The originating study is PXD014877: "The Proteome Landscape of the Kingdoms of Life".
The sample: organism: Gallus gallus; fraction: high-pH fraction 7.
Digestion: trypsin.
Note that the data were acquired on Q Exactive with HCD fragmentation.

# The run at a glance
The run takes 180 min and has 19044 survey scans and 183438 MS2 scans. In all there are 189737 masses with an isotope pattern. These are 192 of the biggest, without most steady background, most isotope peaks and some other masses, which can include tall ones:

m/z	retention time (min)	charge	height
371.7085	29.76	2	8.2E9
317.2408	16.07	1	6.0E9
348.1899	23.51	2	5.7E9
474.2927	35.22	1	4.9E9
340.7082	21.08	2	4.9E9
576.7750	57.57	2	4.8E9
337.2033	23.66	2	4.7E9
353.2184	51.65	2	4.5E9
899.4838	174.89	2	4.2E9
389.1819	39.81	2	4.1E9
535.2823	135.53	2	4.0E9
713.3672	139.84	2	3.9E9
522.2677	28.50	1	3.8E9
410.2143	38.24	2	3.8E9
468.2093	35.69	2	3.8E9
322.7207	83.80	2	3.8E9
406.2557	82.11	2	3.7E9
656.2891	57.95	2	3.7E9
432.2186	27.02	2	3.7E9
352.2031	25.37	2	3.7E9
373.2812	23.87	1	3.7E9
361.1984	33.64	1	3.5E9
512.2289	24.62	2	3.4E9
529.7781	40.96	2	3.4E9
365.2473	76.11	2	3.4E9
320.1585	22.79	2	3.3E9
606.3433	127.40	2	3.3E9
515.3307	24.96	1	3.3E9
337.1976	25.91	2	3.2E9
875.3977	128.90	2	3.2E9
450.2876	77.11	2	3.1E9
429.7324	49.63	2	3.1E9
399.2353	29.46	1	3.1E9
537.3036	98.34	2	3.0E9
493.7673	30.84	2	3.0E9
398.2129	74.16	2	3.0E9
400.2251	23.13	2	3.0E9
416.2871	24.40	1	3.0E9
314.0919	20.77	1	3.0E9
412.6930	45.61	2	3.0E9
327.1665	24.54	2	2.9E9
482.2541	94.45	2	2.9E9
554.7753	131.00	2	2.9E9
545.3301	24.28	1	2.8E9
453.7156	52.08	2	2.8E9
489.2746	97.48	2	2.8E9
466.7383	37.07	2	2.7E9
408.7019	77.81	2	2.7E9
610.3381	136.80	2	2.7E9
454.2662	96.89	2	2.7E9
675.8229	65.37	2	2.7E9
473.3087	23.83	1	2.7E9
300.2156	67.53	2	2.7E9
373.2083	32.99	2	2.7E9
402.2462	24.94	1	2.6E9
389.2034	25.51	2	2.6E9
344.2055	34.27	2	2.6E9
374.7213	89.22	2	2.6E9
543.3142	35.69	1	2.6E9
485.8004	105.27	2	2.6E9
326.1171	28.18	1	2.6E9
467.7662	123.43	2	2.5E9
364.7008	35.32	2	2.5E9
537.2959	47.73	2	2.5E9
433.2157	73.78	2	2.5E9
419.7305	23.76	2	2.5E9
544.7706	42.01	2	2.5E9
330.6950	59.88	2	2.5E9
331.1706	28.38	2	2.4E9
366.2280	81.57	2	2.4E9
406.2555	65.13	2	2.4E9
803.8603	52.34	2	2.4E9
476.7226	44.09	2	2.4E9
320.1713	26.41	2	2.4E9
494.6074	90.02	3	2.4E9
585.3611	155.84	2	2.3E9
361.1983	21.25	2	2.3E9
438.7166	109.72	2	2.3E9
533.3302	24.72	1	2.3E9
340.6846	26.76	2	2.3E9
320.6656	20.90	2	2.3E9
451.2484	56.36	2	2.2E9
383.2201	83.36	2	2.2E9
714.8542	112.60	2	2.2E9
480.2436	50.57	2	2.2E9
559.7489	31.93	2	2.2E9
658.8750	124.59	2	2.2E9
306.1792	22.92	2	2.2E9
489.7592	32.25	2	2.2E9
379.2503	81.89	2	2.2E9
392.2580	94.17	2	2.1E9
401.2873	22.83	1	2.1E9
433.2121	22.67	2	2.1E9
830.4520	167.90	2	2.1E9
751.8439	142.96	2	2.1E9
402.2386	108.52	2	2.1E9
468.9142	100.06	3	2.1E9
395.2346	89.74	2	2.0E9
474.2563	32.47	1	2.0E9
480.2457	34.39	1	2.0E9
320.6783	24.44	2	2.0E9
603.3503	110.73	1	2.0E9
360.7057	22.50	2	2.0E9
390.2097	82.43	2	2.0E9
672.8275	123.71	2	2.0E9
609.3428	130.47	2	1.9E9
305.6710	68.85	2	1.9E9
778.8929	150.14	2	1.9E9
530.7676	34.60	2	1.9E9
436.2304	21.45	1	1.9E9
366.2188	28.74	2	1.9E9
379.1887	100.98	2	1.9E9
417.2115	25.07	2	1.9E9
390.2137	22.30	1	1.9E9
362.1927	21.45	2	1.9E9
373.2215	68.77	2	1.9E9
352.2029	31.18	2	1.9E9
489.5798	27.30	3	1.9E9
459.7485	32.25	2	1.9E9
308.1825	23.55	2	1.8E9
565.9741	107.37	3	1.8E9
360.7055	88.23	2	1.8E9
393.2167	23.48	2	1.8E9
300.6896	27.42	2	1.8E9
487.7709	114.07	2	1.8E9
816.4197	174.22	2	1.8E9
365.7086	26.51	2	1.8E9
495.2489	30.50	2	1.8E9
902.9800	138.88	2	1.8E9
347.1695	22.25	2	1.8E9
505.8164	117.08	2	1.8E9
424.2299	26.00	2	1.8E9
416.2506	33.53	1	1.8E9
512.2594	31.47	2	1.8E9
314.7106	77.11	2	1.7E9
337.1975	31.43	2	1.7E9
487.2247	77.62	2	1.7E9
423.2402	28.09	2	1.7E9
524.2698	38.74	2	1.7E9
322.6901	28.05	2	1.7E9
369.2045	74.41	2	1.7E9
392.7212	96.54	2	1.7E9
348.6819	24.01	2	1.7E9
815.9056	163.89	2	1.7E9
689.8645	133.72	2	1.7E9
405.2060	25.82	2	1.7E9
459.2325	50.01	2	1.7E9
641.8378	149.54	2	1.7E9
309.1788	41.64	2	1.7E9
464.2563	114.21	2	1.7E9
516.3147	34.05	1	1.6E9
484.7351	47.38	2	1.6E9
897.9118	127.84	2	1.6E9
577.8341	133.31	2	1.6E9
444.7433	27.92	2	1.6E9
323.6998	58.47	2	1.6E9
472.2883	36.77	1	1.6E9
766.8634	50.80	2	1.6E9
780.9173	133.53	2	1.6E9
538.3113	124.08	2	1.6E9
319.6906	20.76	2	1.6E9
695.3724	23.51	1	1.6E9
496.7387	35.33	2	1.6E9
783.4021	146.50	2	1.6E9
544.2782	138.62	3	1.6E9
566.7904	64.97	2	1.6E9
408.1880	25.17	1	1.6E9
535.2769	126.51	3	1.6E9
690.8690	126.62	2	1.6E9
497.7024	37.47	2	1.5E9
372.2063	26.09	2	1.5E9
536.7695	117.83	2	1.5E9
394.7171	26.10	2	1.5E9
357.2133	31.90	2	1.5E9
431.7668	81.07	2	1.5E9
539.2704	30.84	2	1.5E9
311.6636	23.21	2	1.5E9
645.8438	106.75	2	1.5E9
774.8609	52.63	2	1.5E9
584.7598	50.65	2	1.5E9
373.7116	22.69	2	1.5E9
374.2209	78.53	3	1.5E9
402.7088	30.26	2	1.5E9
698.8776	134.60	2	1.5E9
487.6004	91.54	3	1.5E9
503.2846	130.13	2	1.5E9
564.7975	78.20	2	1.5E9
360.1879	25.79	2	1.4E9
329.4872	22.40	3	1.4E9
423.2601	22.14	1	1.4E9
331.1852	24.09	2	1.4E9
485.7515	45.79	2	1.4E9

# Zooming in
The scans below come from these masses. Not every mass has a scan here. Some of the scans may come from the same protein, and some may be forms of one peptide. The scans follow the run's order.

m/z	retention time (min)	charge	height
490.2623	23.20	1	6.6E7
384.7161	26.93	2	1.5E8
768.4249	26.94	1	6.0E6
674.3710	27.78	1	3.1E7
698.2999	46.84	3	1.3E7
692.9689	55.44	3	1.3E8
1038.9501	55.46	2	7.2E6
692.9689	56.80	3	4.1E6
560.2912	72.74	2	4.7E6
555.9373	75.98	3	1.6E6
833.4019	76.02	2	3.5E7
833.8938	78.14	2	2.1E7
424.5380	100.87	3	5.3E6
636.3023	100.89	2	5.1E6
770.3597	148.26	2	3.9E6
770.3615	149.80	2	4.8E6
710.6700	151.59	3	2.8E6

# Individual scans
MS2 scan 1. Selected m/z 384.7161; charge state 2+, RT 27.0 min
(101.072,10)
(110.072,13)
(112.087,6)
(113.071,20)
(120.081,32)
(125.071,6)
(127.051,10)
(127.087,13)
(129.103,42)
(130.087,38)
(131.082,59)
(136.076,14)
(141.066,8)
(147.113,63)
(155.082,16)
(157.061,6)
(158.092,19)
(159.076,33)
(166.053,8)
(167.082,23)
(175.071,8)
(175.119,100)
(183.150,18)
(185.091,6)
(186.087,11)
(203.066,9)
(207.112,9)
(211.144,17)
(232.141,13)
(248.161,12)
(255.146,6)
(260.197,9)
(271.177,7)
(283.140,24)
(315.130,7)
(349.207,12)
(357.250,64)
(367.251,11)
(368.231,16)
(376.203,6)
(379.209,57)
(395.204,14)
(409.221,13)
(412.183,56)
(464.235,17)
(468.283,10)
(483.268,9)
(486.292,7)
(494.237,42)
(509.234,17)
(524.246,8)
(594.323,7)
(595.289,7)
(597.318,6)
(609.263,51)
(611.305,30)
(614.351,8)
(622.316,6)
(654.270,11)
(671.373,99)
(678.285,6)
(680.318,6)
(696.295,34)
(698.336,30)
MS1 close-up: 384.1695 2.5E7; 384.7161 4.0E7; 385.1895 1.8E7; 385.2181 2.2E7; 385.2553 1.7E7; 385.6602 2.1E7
First choice: PGQEPLK (confident, 99%)
Protein: Thioredoxin domain-containing protein 5 (TXNDC5, A0A8V0Y726)
Explained peaks:
671.373: y6
357.250: y3
147.113: y1
412.183: b4
129.103: y1-H2O
130.087: y1-NH3
283.140: b3
509.234: b5
155.082: b2
127.087: a2
101.072: imm Q
468.283: y4-H2O
260.197: y2
614.351: y5
594.323: a6
486.292: y4
315.130: internal GQE
376.203: p-NH3 2+
622.316: b6
255.146: a3

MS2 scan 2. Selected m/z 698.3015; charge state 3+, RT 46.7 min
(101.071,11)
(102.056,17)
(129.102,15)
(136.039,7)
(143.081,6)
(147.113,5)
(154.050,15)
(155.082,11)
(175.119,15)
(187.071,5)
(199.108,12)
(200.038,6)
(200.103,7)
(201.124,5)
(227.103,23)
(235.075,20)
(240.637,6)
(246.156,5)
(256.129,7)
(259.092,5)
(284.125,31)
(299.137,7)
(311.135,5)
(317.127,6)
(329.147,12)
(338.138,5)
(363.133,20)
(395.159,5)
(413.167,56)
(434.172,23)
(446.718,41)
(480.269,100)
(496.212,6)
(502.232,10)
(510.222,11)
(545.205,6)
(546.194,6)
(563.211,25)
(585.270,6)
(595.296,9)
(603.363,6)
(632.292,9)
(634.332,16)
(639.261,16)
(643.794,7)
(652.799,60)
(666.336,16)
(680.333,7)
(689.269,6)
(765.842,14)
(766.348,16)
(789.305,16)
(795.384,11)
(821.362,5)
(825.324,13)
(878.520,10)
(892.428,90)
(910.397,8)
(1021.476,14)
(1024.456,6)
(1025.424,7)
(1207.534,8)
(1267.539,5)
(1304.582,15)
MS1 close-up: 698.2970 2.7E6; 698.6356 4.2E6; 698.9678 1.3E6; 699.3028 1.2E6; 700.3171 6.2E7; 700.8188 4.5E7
First choice: SM[+15.9949]QAEPEPGEEPEADPHAR (confident, 99%)
Protein: Thioredoxin domain-containing protein 5 (TXNDC5, A0A8V0Y726)
Explained peaks:
480.269: y4
892.428: y8
652.799: y12 2+
413.167: internal EPGE
446.718: y8 2+
284.125: internal EPG
563.211: b5
434.172: b4
227.103: internal EP
363.133: b3
235.075: b2
102.056: imm E
666.336: y6
639.261: internal PEPGEE
766.348: y14 2+ isotope
789.305: b7
1304.582: y12
175.119: y1
765.842: y14 2+
1021.476: y9
329.147: internal QAE
199.108: internal EP-CO
795.384: y7
155.082: internal PG
510.222: internal PEPGE
101.071: imm Q
502.232: y9-H2O 2+
595.296: y5
1207.534: y11
643.794: y12-H2O 2+
200.103: internal QA
299.137: b3-CH4SO
546.194: b5-NH3
545.205: b5-H2O
240.637: y4 2+
187.071: internal GE
821.362: y15-H2O 2+
246.156: y2
311.135: internal QAE-H2O
259.092: internal EE

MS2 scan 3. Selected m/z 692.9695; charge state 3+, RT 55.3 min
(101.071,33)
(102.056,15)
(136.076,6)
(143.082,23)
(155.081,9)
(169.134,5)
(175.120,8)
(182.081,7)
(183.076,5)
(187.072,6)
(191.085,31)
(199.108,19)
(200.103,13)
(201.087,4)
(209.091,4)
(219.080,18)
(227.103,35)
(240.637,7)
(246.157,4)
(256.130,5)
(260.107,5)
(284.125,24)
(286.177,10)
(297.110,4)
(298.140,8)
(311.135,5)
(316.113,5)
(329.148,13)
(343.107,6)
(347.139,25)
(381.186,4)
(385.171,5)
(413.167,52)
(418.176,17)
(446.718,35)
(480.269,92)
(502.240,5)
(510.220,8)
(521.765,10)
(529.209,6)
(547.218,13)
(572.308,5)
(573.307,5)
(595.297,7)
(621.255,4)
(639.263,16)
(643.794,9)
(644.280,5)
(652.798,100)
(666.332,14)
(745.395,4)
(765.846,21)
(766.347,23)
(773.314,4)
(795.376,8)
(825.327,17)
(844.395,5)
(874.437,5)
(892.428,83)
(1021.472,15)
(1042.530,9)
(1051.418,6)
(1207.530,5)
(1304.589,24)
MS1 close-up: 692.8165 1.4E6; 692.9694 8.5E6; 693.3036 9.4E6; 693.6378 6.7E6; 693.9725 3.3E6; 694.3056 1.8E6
Relative to scan 2, this peptide measures about 16.00 Da lighter. Shared peaks include scan 2's y7, y8, y8 2+, y9, y11, y12, y12 2+ and y14 2+. Shifted by that mass: that scan's b2 to 219.080, b3 to 347.139, b4 to 418.176, b5 to 547.218, b7 to 773.314.
First choice: SMQAEPEPGEEPEADPHAR (confident, 99%)
Protein: Thioredoxin domain-containing protein 5 (TXNDC5, A0A8V0Y726)
Explained peaks:
652.798: y12 2+
480.269: y4
892.428: y8
413.167: internal EPGE
446.718: y8 2+
227.103: internal EP
101.071: imm Q
191.085: a2
347.139: b3
1304.589: y12
284.125: internal EPG
766.347: y14 2+ isotope
765.846: y14 2+
199.108: internal EP-CO
219.080: b2
418.176: b4
639.263: internal PEPGEE
1021.472: y9
102.056: imm E
666.332: y6
547.218: b5
200.103: internal QA
329.148: internal QAE
155.081: internal PG
643.794: y12-H2O 2+
795.376: y7
298.140: internal AEP
510.220: internal PEPGE
175.120: y1
595.297: y5
240.637: y4 2+
187.072: internal GE
529.209: b5-H2O
316.113: internal GEE
260.107: internal MQ
183.076: internal AE-H2O
311.135: internal QAE-H2O
1207.530: y11
773.314: b7
209.091: internal EP-H2O
246.157: y2
201.087: internal AE

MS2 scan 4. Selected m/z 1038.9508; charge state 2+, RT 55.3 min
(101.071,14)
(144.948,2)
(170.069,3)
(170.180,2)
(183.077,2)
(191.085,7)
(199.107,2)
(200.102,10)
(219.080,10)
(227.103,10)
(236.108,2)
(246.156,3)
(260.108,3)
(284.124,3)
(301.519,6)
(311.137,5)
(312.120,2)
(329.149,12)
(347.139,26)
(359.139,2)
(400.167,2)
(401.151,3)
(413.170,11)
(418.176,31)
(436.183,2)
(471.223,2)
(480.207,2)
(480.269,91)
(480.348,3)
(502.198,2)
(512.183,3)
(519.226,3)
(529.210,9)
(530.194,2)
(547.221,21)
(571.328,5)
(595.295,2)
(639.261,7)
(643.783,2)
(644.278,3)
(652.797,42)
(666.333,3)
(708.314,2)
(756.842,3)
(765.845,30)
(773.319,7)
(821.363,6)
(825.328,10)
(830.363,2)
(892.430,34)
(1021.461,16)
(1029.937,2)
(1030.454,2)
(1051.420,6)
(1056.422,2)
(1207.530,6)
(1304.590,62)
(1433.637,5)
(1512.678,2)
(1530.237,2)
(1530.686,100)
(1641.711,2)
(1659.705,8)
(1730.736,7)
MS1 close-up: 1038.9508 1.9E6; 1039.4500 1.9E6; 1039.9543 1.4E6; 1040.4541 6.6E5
Same neutral mass as scan 3, at another charge and at about the same time. The peaks in common include that scan's y5, y6, y8, y9, y11, y12, y12 2+ and y14 2+.
First choice: SMQAEPEPGEEPEADPHAR (confident, 99%)
Protein: Thioredoxin domain-containing protein 5 (TXNDC5, A0A8V0Y726)
Explained peaks:
1530.686: y14
480.269: y4
1304.590: y12
652.797: y12 2+
892.430: y8
418.176: b4
765.845: y14 2+
347.139: b3
547.221: b5
1021.461: y9
101.071: imm Q
413.170: internal EPGE
219.080: b2
200.102: internal QA
227.103: internal EP
529.210: b5-H2O
1659.705: y15
639.261: internal PEPGEE
191.085: a2
773.319: b7
1207.530: y11
821.363: y15-H2O 2+
1433.637: y13
401.151: b4-NH3
519.226: a5
260.108: internal MQ
666.333: y6
756.842: y14-H2O 2+
644.278: b6
246.156: y2
284.124: internal EPG
1641.711: y15-H2O
595.295: y5
400.167: b4-H2O
199.107: internal EP-CO
708.314: y13-H2O 2+
530.194: b5-NH3
1512.678: y14-H2O
1056.422: b10
1029.937: p-H2O 2+
830.363: y15 2+

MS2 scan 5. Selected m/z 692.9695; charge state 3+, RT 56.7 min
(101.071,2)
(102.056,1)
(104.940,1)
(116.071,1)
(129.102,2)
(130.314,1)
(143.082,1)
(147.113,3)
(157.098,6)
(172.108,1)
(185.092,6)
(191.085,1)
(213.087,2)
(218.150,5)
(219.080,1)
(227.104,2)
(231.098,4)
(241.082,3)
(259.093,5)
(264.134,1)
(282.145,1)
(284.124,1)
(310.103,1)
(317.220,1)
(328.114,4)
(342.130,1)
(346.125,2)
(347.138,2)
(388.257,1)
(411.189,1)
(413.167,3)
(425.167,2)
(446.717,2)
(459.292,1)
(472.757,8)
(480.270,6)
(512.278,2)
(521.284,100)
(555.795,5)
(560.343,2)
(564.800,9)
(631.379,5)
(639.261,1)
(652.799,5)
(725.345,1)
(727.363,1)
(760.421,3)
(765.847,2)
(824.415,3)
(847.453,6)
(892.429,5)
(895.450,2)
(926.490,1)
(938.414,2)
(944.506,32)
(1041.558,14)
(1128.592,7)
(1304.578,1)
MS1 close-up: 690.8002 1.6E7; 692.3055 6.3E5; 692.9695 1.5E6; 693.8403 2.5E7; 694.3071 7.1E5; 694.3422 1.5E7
Same precursor as scan 3. Shared peaks include scan 3's b2, b3, y4, y8, y8 2+, y12, y12 2+ and y14 2+.
First choice: SMQAEPEPGEEPEADPHAR (likely, 80%)
Protein: Thioredoxin domain-containing protein 5 (TXNDC5, A0A8V0Y726), if the peptide is right
Explained peaks:
480.270: y4
892.429: y8
652.799: y12 2+
101.071: imm Q
765.847: y14 2+
347.138: b3
446.717: y8 2+
102.056: imm E
191.085: a2
1304.578: y12
219.080: b2

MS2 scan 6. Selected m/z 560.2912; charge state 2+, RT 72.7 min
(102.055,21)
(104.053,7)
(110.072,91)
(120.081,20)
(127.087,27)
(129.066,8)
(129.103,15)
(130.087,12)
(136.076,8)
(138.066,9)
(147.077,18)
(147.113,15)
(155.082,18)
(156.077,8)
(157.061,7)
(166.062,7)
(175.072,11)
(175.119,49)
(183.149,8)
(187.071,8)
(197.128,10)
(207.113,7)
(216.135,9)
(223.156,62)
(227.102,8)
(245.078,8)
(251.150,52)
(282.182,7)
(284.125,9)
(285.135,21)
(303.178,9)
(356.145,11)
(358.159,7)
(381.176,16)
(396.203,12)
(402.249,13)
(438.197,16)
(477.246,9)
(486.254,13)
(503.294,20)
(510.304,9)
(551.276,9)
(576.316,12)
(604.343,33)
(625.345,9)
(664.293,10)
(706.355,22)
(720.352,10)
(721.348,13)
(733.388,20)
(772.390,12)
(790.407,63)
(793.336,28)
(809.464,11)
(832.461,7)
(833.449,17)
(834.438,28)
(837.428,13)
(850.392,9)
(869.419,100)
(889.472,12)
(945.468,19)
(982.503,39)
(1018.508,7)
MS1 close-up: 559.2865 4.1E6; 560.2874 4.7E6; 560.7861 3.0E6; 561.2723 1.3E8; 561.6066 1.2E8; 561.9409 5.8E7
First choice: HLYSAEMLR (probable, 90%)
Protein: Thioredoxin domain-containing protein 5 (TXNDC5, A0A8V0Y726)
Explained peaks:
869.419: y7
110.072: imm H
223.156: a2
251.150: b2
175.119: y1
982.503: y8
706.355: y6
102.055: imm E
396.203: b3-H2O
551.276: p-H2O 2+
136.076: imm Y
104.053: imm M

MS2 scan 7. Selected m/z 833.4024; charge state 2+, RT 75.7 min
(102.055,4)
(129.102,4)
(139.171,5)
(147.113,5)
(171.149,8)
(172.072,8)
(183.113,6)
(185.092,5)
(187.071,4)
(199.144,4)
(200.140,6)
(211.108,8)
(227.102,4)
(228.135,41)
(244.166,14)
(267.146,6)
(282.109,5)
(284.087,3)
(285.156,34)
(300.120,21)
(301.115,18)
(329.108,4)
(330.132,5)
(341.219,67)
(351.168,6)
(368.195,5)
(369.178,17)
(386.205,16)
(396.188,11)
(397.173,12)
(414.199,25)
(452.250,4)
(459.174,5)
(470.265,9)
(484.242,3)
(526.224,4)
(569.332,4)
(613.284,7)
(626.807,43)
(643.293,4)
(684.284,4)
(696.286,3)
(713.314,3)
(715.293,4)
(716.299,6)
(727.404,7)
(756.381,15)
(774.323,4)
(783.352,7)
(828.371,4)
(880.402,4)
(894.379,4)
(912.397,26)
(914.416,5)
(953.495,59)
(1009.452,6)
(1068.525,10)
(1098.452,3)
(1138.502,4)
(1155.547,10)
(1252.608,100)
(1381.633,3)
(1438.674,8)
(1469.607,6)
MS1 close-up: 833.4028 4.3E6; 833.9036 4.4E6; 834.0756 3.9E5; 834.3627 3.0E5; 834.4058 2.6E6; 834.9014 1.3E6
First choice: LNGEPSDPESAVEPPK (confident, 99%)
Protein: Thioredoxin domain-containing protein 5 (TXNDC5, A0A8V0Y726)
Explained peaks:
1252.608: y12
341.219: y3
953.495: y9
626.807: y12 2+
228.135: b2
285.156: b3
414.199: b4
300.120: internal PSD
301.115: internal NGE
386.205: a4
244.166: y2
397.173: b4-NH3
396.188: b4-H2O
1155.547: y11
1068.525: y10
470.265: y4
172.072: internal NG
1438.674: y14
211.108: b2-NH3
727.404: y7
613.284: internal PESAVE
267.146: b3-H2O
200.140: a2
282.109: internal PSD-H2O
185.092: internal PS
147.113: y1
102.055: imm E
187.071: internal GE
452.250: y4-H2O
227.102: internal EP
129.102: y1-H2O
569.332: y5
484.242: internal PESAV
713.314: b7
696.286: b7-NH3

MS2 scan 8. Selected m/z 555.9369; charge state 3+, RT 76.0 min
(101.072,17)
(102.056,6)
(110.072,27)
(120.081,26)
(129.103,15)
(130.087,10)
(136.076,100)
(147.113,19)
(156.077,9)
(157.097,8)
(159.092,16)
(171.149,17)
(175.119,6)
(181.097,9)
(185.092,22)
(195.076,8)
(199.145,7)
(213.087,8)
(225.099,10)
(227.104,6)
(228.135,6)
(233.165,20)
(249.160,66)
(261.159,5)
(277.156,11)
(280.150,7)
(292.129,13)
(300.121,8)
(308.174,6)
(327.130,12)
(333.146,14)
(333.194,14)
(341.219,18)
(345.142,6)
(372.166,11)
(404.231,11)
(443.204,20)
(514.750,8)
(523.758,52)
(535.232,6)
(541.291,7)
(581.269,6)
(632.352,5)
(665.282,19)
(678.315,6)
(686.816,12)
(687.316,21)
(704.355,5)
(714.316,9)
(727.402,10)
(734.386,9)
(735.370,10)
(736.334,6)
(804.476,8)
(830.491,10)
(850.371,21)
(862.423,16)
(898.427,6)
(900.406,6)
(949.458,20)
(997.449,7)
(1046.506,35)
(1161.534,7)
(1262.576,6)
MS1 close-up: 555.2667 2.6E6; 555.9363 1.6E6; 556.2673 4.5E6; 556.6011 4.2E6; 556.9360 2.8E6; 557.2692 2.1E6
Same neutral mass as scan 7, in a different charge state and at about the same time. Shared peaks include that scan's b2, y1, y3 and y7.
First choice: LNGEPSDPESAVEPPK (probable, 90%)
Protein: Thioredoxin domain-containing protein 5 (TXNDC5, A0A8V0Y726)
Explained peaks:
147.113: y1
341.219: y3
129.103: y1-H2O
130.087: y1-NH3
727.402: y7
102.056: imm E
228.135: b2

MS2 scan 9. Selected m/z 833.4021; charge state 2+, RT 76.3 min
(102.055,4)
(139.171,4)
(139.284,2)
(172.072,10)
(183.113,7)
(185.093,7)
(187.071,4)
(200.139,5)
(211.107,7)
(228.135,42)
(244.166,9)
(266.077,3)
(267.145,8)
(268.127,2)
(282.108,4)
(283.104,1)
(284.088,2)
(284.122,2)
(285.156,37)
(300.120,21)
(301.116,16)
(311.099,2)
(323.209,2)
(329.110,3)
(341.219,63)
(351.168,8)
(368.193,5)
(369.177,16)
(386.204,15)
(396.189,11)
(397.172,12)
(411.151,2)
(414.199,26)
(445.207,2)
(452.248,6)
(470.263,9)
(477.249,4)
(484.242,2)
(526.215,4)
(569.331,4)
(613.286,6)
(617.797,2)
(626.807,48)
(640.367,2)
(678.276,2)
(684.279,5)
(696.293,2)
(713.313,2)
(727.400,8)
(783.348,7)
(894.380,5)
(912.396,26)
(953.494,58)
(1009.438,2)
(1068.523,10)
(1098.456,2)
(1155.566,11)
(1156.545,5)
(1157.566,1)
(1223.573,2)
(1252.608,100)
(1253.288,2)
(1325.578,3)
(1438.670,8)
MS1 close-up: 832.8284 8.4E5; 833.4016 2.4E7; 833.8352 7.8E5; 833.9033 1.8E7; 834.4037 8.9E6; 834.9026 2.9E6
Same precursor as scan 7. The peaks in common include that scan's y4, y5, y7, y9, y10, y12, y12 2+ and y14.
First choice: LNGEPSDPESAVEPPK (confident, 99%)
Protein: Thioredoxin domain-containing protein 5 (TXNDC5, A0A8V0Y726)
Explained peaks:
1252.608: y12
341.219: y3
953.494: y9
626.807: y12 2+
228.135: b2
285.156: b3
414.199: b4
300.120: internal PSD
301.116: internal NGE
386.204: a4
397.172: b4-NH3
396.189: b4-H2O
1068.523: y10
172.072: internal NG
470.263: y4
244.166: y2
1438.670: y14
267.145: b3-H2O
727.400: y7
211.107: b2-NH3
185.093: internal PS
452.248: y4-H2O
613.286: internal PESAVE
200.139: a2
187.071: internal GE
102.055: imm E
477.249: y9 2+
569.331: y5
526.215: internal PSDPE
282.108: internal PSD-H2O
1325.578: b13
640.367: y6
713.313: b7
268.127: b3-NH3
323.209: y3-H2O
484.242: internal PESAV
617.797: y12-H2O 2+
283.104: internal NGE-H2O

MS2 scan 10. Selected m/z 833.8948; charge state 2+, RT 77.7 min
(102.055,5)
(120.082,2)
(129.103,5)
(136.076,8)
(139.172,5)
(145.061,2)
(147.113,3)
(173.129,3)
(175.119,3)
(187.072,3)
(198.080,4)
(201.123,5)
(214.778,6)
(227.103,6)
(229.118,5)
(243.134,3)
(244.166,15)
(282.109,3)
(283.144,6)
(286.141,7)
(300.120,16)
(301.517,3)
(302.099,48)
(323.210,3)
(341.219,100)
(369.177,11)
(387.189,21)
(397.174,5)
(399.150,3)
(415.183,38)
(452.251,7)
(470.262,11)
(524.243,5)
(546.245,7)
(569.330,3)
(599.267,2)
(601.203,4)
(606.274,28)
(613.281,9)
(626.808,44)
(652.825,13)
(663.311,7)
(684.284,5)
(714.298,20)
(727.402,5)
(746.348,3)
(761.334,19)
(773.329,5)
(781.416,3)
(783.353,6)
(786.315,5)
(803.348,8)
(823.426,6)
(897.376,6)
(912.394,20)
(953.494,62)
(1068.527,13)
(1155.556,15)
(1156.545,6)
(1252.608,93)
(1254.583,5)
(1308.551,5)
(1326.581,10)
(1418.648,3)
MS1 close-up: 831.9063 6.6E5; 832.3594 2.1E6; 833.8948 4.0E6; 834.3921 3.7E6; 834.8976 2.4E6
Compared with scan 7, this peptide measures about 0.98 Da heavier. The peaks in common include that scan's y4, y5, y7, y9, y10, y11, y12 and y12 2+. Shifted by that mass: that scan's b2 to 229.118, b3 to 286.141, b4 to 415.183, b7 to 714.298.
First choice: LN[+0.9840]GEPSDPESAVEPPK (confident, 99%)
Protein: Thioredoxin domain-containing protein 5 (TXNDC5, A0A8V0Y726)
Explained peaks:
341.219: y3
1252.608: y12
953.494: y9
302.099: internal N[+0.9840]GE
626.808: y12 2+
415.183: b4
387.189: a4
714.298: b7
300.120: internal PSD
1155.556: y11
244.166: y2
1068.527: y10
470.262: y4
1326.581: b13
613.281: internal PESAVE
452.251: y4-H2O
286.141: b3
227.103: internal EP
102.055: imm E
727.402: y7
397.174: b4-H2O
1308.551: b13-H2O
229.118: b2
201.123: a2
129.103: y1-H2O
323.210: y3-H2O
147.113: y1
187.072: internal GE
282.109: internal PSD-H2O
569.330: y5
399.150: internal N[+0.9840]GEP
599.267: b6

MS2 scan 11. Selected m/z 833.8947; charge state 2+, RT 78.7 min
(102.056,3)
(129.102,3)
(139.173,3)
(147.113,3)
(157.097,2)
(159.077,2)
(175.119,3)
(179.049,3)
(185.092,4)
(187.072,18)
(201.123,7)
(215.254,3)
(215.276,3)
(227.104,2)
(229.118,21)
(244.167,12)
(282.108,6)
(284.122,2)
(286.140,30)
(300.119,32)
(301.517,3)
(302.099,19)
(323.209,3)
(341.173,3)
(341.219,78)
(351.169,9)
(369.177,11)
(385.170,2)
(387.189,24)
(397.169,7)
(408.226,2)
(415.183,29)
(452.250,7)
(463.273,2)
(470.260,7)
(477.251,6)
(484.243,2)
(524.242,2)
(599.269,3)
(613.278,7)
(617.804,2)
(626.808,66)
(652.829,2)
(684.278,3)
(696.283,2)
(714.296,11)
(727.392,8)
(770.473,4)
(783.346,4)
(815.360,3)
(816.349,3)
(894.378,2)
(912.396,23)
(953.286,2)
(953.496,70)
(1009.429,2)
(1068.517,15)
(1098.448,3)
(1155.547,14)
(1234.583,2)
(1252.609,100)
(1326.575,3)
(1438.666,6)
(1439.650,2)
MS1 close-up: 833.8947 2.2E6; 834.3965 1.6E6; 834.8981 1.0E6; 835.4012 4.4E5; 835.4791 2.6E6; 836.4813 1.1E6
Same precursor as scan 10. Shared peaks include scan 10's y3, y4, y7, y9, y10, y11, y12 and y12 2+.
First choice: LN[+0.9840]GEPSDPESAVEPPK (confident, 98%)
Protein: Thioredoxin domain-containing protein 5 (TXNDC5, A0A8V0Y726)
Explained peaks:
1252.609: y12
341.219: y3
953.496: y9
626.808: y12 2+
300.119: internal PSD
286.140: b3
415.183: b4
387.189: a4
229.118: b2
302.099: internal N[+0.9840]GE
187.072: internal GE
1068.517: y10
1155.547: y11
244.167: y2
714.296: b7
727.392: y7
470.260: y4
452.250: y4-H2O
397.169: b4-H2O
201.123: a2
282.108: internal PSD-H2O
477.251: y9 2+
1438.666: y14
185.092: internal PS
147.113: y1
1326.575: b13
323.209: y3-H2O
1098.448: b11
599.269: b6
102.056: imm E
129.102: y1-H2O
484.243: internal PESAV
157.097: internal PS-CO
159.077: internal SA
284.122: internal GEP
227.104: internal EP
1234.583: y12-H2O
617.804: y12-H2O 2+
385.170: internal PESA
696.283: b7-H2O

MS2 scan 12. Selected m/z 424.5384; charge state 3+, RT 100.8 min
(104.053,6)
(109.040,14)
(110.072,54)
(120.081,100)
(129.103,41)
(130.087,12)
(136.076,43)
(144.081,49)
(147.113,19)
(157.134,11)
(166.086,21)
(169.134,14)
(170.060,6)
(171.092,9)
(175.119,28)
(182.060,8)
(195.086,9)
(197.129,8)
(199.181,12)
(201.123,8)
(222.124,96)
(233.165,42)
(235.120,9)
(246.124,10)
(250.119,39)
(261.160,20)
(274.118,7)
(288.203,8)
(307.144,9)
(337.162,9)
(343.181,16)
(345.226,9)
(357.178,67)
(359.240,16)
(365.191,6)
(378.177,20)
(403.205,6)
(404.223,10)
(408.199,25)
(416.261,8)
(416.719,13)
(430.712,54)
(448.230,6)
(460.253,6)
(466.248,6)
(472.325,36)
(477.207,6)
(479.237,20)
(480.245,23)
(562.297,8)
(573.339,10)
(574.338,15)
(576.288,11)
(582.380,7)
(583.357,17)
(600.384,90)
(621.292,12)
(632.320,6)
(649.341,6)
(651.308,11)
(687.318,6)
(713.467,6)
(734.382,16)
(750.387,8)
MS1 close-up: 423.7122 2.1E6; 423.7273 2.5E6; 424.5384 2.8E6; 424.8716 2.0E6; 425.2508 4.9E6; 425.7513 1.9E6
First choice: HGAAAAPHFVM[+15.9949]F (confident, 99%)
Protein: Thioredoxin domain-containing protein 5 (TXNDC5, A0A8V0Y726)
Explained peaks:
120.081: imm F
357.178: b8 2+
110.072: imm H
430.712: b9 2+
408.199: b5
480.245: b10 2+
166.086: y1
479.237: b6
576.288: b7
337.162: b4
195.086: b2
632.320: y5-CH4SO
403.205: p-CH4SO 3+
104.053: imm M

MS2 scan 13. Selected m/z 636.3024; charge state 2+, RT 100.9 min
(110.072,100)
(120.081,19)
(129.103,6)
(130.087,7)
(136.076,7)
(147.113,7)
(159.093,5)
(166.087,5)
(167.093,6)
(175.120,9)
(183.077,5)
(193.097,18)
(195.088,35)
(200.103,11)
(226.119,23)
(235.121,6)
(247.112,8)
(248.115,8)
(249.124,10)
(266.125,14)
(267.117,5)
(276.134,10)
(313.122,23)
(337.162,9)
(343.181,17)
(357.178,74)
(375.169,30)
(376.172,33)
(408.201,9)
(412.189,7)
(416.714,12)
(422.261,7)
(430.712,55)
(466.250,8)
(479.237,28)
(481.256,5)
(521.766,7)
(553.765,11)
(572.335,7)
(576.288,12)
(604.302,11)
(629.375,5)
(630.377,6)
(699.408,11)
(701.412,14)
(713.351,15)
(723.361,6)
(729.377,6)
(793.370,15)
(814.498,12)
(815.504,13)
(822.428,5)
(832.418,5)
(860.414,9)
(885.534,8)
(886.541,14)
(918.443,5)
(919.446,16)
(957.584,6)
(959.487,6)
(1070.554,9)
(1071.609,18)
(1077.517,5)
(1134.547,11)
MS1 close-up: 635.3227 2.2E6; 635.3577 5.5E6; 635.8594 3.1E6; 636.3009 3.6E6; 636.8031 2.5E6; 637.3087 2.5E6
The same neutral mass as scan 12, at another charge and at about the same time. The peaks in common include that scan's b2, b4, b5, b6, b7, b8 2+, b9 2+ and y1.
First choice: HGAAAAPHFVM[+15.9949]F (confident, 99%)
Protein: Thioredoxin domain-containing protein 5 (TXNDC5, A0A8V0Y726)
Explained peaks:
110.072: imm H
357.178: b8 2+
430.712: b9 2+
195.088: b2
479.237: b6
313.122: y2
120.081: imm F
793.370: y6
713.351: b8
266.125: b3
576.288: b7
1134.547: y11
200.103: internal GAA
553.765: b11 2+
604.302: p-CH4SO 2+
249.124: y2-CH4SO
408.201: b5
860.414: b9
337.162: b4
248.115: b3-H2O
247.112: internal VM[+15.9949]
412.189: y3
729.377: y6-CH4SO
167.093: a2
959.487: b10
235.121: internal PH
166.087: y1
1077.517: y10
832.418: a9
481.256: internal PHFV

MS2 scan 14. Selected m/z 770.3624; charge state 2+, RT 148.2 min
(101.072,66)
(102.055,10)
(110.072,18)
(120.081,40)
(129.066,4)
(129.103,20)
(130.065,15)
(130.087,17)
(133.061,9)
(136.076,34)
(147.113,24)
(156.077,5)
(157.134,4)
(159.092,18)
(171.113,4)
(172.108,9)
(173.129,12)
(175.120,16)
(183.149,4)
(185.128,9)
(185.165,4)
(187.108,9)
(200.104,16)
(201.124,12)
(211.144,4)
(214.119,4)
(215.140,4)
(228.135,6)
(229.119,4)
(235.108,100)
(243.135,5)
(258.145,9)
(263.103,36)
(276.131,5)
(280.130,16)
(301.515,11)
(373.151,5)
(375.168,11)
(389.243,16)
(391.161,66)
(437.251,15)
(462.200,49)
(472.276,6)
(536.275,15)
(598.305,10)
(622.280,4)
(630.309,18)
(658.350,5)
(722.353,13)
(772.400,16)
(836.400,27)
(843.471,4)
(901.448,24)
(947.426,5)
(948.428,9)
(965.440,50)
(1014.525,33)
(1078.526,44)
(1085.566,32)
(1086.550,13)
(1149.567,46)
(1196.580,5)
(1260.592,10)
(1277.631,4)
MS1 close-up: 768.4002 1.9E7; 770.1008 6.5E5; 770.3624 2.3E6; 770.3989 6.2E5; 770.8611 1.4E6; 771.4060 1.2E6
First choice: DFQALENWM[+15.9949]LEK (confident, 99%)
Protein: Thioredoxin domain-containing protein 5 (TXNDC5, A0A8V0Y726)
Explained peaks:
235.108: a2
391.161: b3
101.072: imm Q
965.440: y7
462.200: b4
1149.567: y9
1078.526: y8
120.081: imm F
263.103: b2
1014.525: y8-CH4SO
1085.566: y9-CH4SO
836.400: y6
147.113: y1
901.448: y7-CH4SO
129.103: y1-H2O
630.309: y10-H2O 2+
159.092: imm W
130.087: y1-NH3
200.104: internal QA
772.400: y6-CH4SO
389.243: y3
536.275: y4
722.353: y5
1260.592: y10-NH3
102.055: imm E
185.128: internal AL
172.108: internal QA-CO
258.145: y2-H2O
472.276: y4-CH4SO
373.151: b3-H2O
243.135: internal LE
947.426: y7-H2O
1277.631: y10
215.140: internal LE-CO
157.134: internal AL-CO

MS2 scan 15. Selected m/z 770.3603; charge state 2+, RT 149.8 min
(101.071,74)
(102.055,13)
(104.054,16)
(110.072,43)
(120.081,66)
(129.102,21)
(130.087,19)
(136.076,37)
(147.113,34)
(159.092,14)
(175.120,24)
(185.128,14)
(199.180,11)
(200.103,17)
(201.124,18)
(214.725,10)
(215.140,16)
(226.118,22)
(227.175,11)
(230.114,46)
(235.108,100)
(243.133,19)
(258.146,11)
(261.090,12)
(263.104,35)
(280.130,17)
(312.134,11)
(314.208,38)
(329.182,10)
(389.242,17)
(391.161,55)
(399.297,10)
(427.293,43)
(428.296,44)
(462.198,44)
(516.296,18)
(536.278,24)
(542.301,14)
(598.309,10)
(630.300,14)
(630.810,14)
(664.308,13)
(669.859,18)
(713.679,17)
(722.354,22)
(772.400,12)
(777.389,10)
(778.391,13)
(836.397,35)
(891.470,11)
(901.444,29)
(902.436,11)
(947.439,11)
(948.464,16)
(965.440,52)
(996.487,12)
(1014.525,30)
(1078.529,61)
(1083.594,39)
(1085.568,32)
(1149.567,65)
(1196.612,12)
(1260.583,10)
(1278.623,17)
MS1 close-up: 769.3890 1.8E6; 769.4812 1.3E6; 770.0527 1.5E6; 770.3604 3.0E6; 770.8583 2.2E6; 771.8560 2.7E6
The same precursor as scan 14, but 2 min later. The peaks in common include scan 14's y1, y3, y4, y5, y6, y7, y8 and y9.
First choice: DFQALENWM[+15.9949]LEK (confident, 99%)
Protein: Thioredoxin domain-containing protein 5 (TXNDC5, A0A8V0Y726)
Explained peaks:
235.108: a2
101.071: imm Q
120.081: imm F
1149.567: y9
1078.529: y8
391.161: b3
965.440: y7
462.198: b4
836.397: y6
263.104: b2
147.113: y1
1085.568: y9-CH4SO
1014.525: y8-CH4SO
901.444: y7-CH4SO
536.278: y4
722.354: y5
129.102: y1-H2O
243.133: internal LE
130.087: y1-NH3
389.242: y3
200.103: internal QA
215.140: internal LE-CO
104.054: imm M
630.300: y10-H2O 2+
185.128: internal AL
159.092: imm W
630.810: y10-NH3 2+
102.055: imm E
772.400: y6-CH4SO
258.146: y2-H2O
947.439: y7-H2O
1260.583: y10-NH3

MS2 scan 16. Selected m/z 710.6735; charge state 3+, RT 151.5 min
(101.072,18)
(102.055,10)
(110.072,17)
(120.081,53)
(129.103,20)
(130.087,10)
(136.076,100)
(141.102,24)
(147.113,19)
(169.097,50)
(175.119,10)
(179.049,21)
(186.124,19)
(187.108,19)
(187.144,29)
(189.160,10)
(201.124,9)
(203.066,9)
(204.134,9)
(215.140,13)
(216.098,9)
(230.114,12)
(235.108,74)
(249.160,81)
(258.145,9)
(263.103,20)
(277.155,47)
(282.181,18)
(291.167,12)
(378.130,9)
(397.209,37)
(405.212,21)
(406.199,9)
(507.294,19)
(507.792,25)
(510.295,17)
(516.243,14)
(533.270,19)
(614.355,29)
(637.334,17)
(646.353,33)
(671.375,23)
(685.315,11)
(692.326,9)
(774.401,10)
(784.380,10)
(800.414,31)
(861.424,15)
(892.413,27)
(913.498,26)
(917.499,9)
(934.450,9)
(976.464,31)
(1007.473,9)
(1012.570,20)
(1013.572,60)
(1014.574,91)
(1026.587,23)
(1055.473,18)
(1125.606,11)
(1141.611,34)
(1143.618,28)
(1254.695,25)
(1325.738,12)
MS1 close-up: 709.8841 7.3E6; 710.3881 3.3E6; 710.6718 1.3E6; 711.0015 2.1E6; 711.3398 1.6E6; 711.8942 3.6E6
First choice: DFDSLK[+57.0215]EYVDSQLQNSGK (likely, 65%); else DFDSLKE[+57.0215]YVDSQLQNSGK (unlikely, 10%)
Protein: Thioredoxin domain-containing protein 5 (TXNDC5, A0A8V0Y726), if the peptide is right
Explained peaks for the first candidate:
136.076: imm Y
235.108: a2
120.081: imm F
646.353: y6
976.464: y9
892.413: b7
405.212: y4
263.103: b2
129.103: y1-H2O
533.270: y5
147.113: y1
187.108: y2-NH3
186.124: y2-H2O
101.072: imm Q
1055.473: b8
516.243: y5-NH3
291.167: y3
774.401: y7
102.055: imm E
130.087: y1-NH3
378.130: b3
934.450: y16 2+
204.134: y2

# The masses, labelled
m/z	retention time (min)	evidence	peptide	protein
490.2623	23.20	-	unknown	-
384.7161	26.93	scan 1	PGQEPLK	TXNDC5
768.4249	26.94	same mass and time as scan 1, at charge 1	PGQEPLK	TXNDC5
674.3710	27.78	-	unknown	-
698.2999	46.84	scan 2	SM[+15.9949]QAEPEPGEEPEADPHAR	TXNDC5
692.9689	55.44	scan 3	SMQAEPEPGEEPEADPHAR	TXNDC5
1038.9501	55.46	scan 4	SMQAEPEPGEEPEADPHAR	TXNDC5
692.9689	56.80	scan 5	SMQAEPEPGEEPEADPHAR (uncertain)	TXNDC5, if the peptide is right
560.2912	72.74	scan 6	HLYSAEMLR	TXNDC5
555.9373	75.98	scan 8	LNGEPSDPESAVEPPK	TXNDC5
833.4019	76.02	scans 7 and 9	LNGEPSDPESAVEPPK	TXNDC5
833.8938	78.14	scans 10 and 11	LN[+0.9840]GEPSDPESAVEPPK	TXNDC5
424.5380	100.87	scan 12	HGAAAAPHFVM[+15.9949]F	TXNDC5
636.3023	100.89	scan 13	HGAAAAPHFVM[+15.9949]F	TXNDC5
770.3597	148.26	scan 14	DFQALENWM[+15.9949]LEK	TXNDC5
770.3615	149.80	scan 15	DFQALENWM[+15.9949]LEK	TXNDC5
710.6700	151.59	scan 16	DFDSLK[+57.0215]EYVDSQLQNSGK (uncertain)	TXNDC5, if the peptide is right

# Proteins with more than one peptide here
- Scans 1, 2, 3, 4, 6, 7, 8, 9, 10, 11, 12, 13, 14 and 15: 6 peptides of Thioredoxin domain-containing protein 5 (TXNDC5, A0A8V0Y726). These scans cover residues 27-66, 126-132 and 138-165 of its 414 residues. Scans 5 and 16 may belong here too.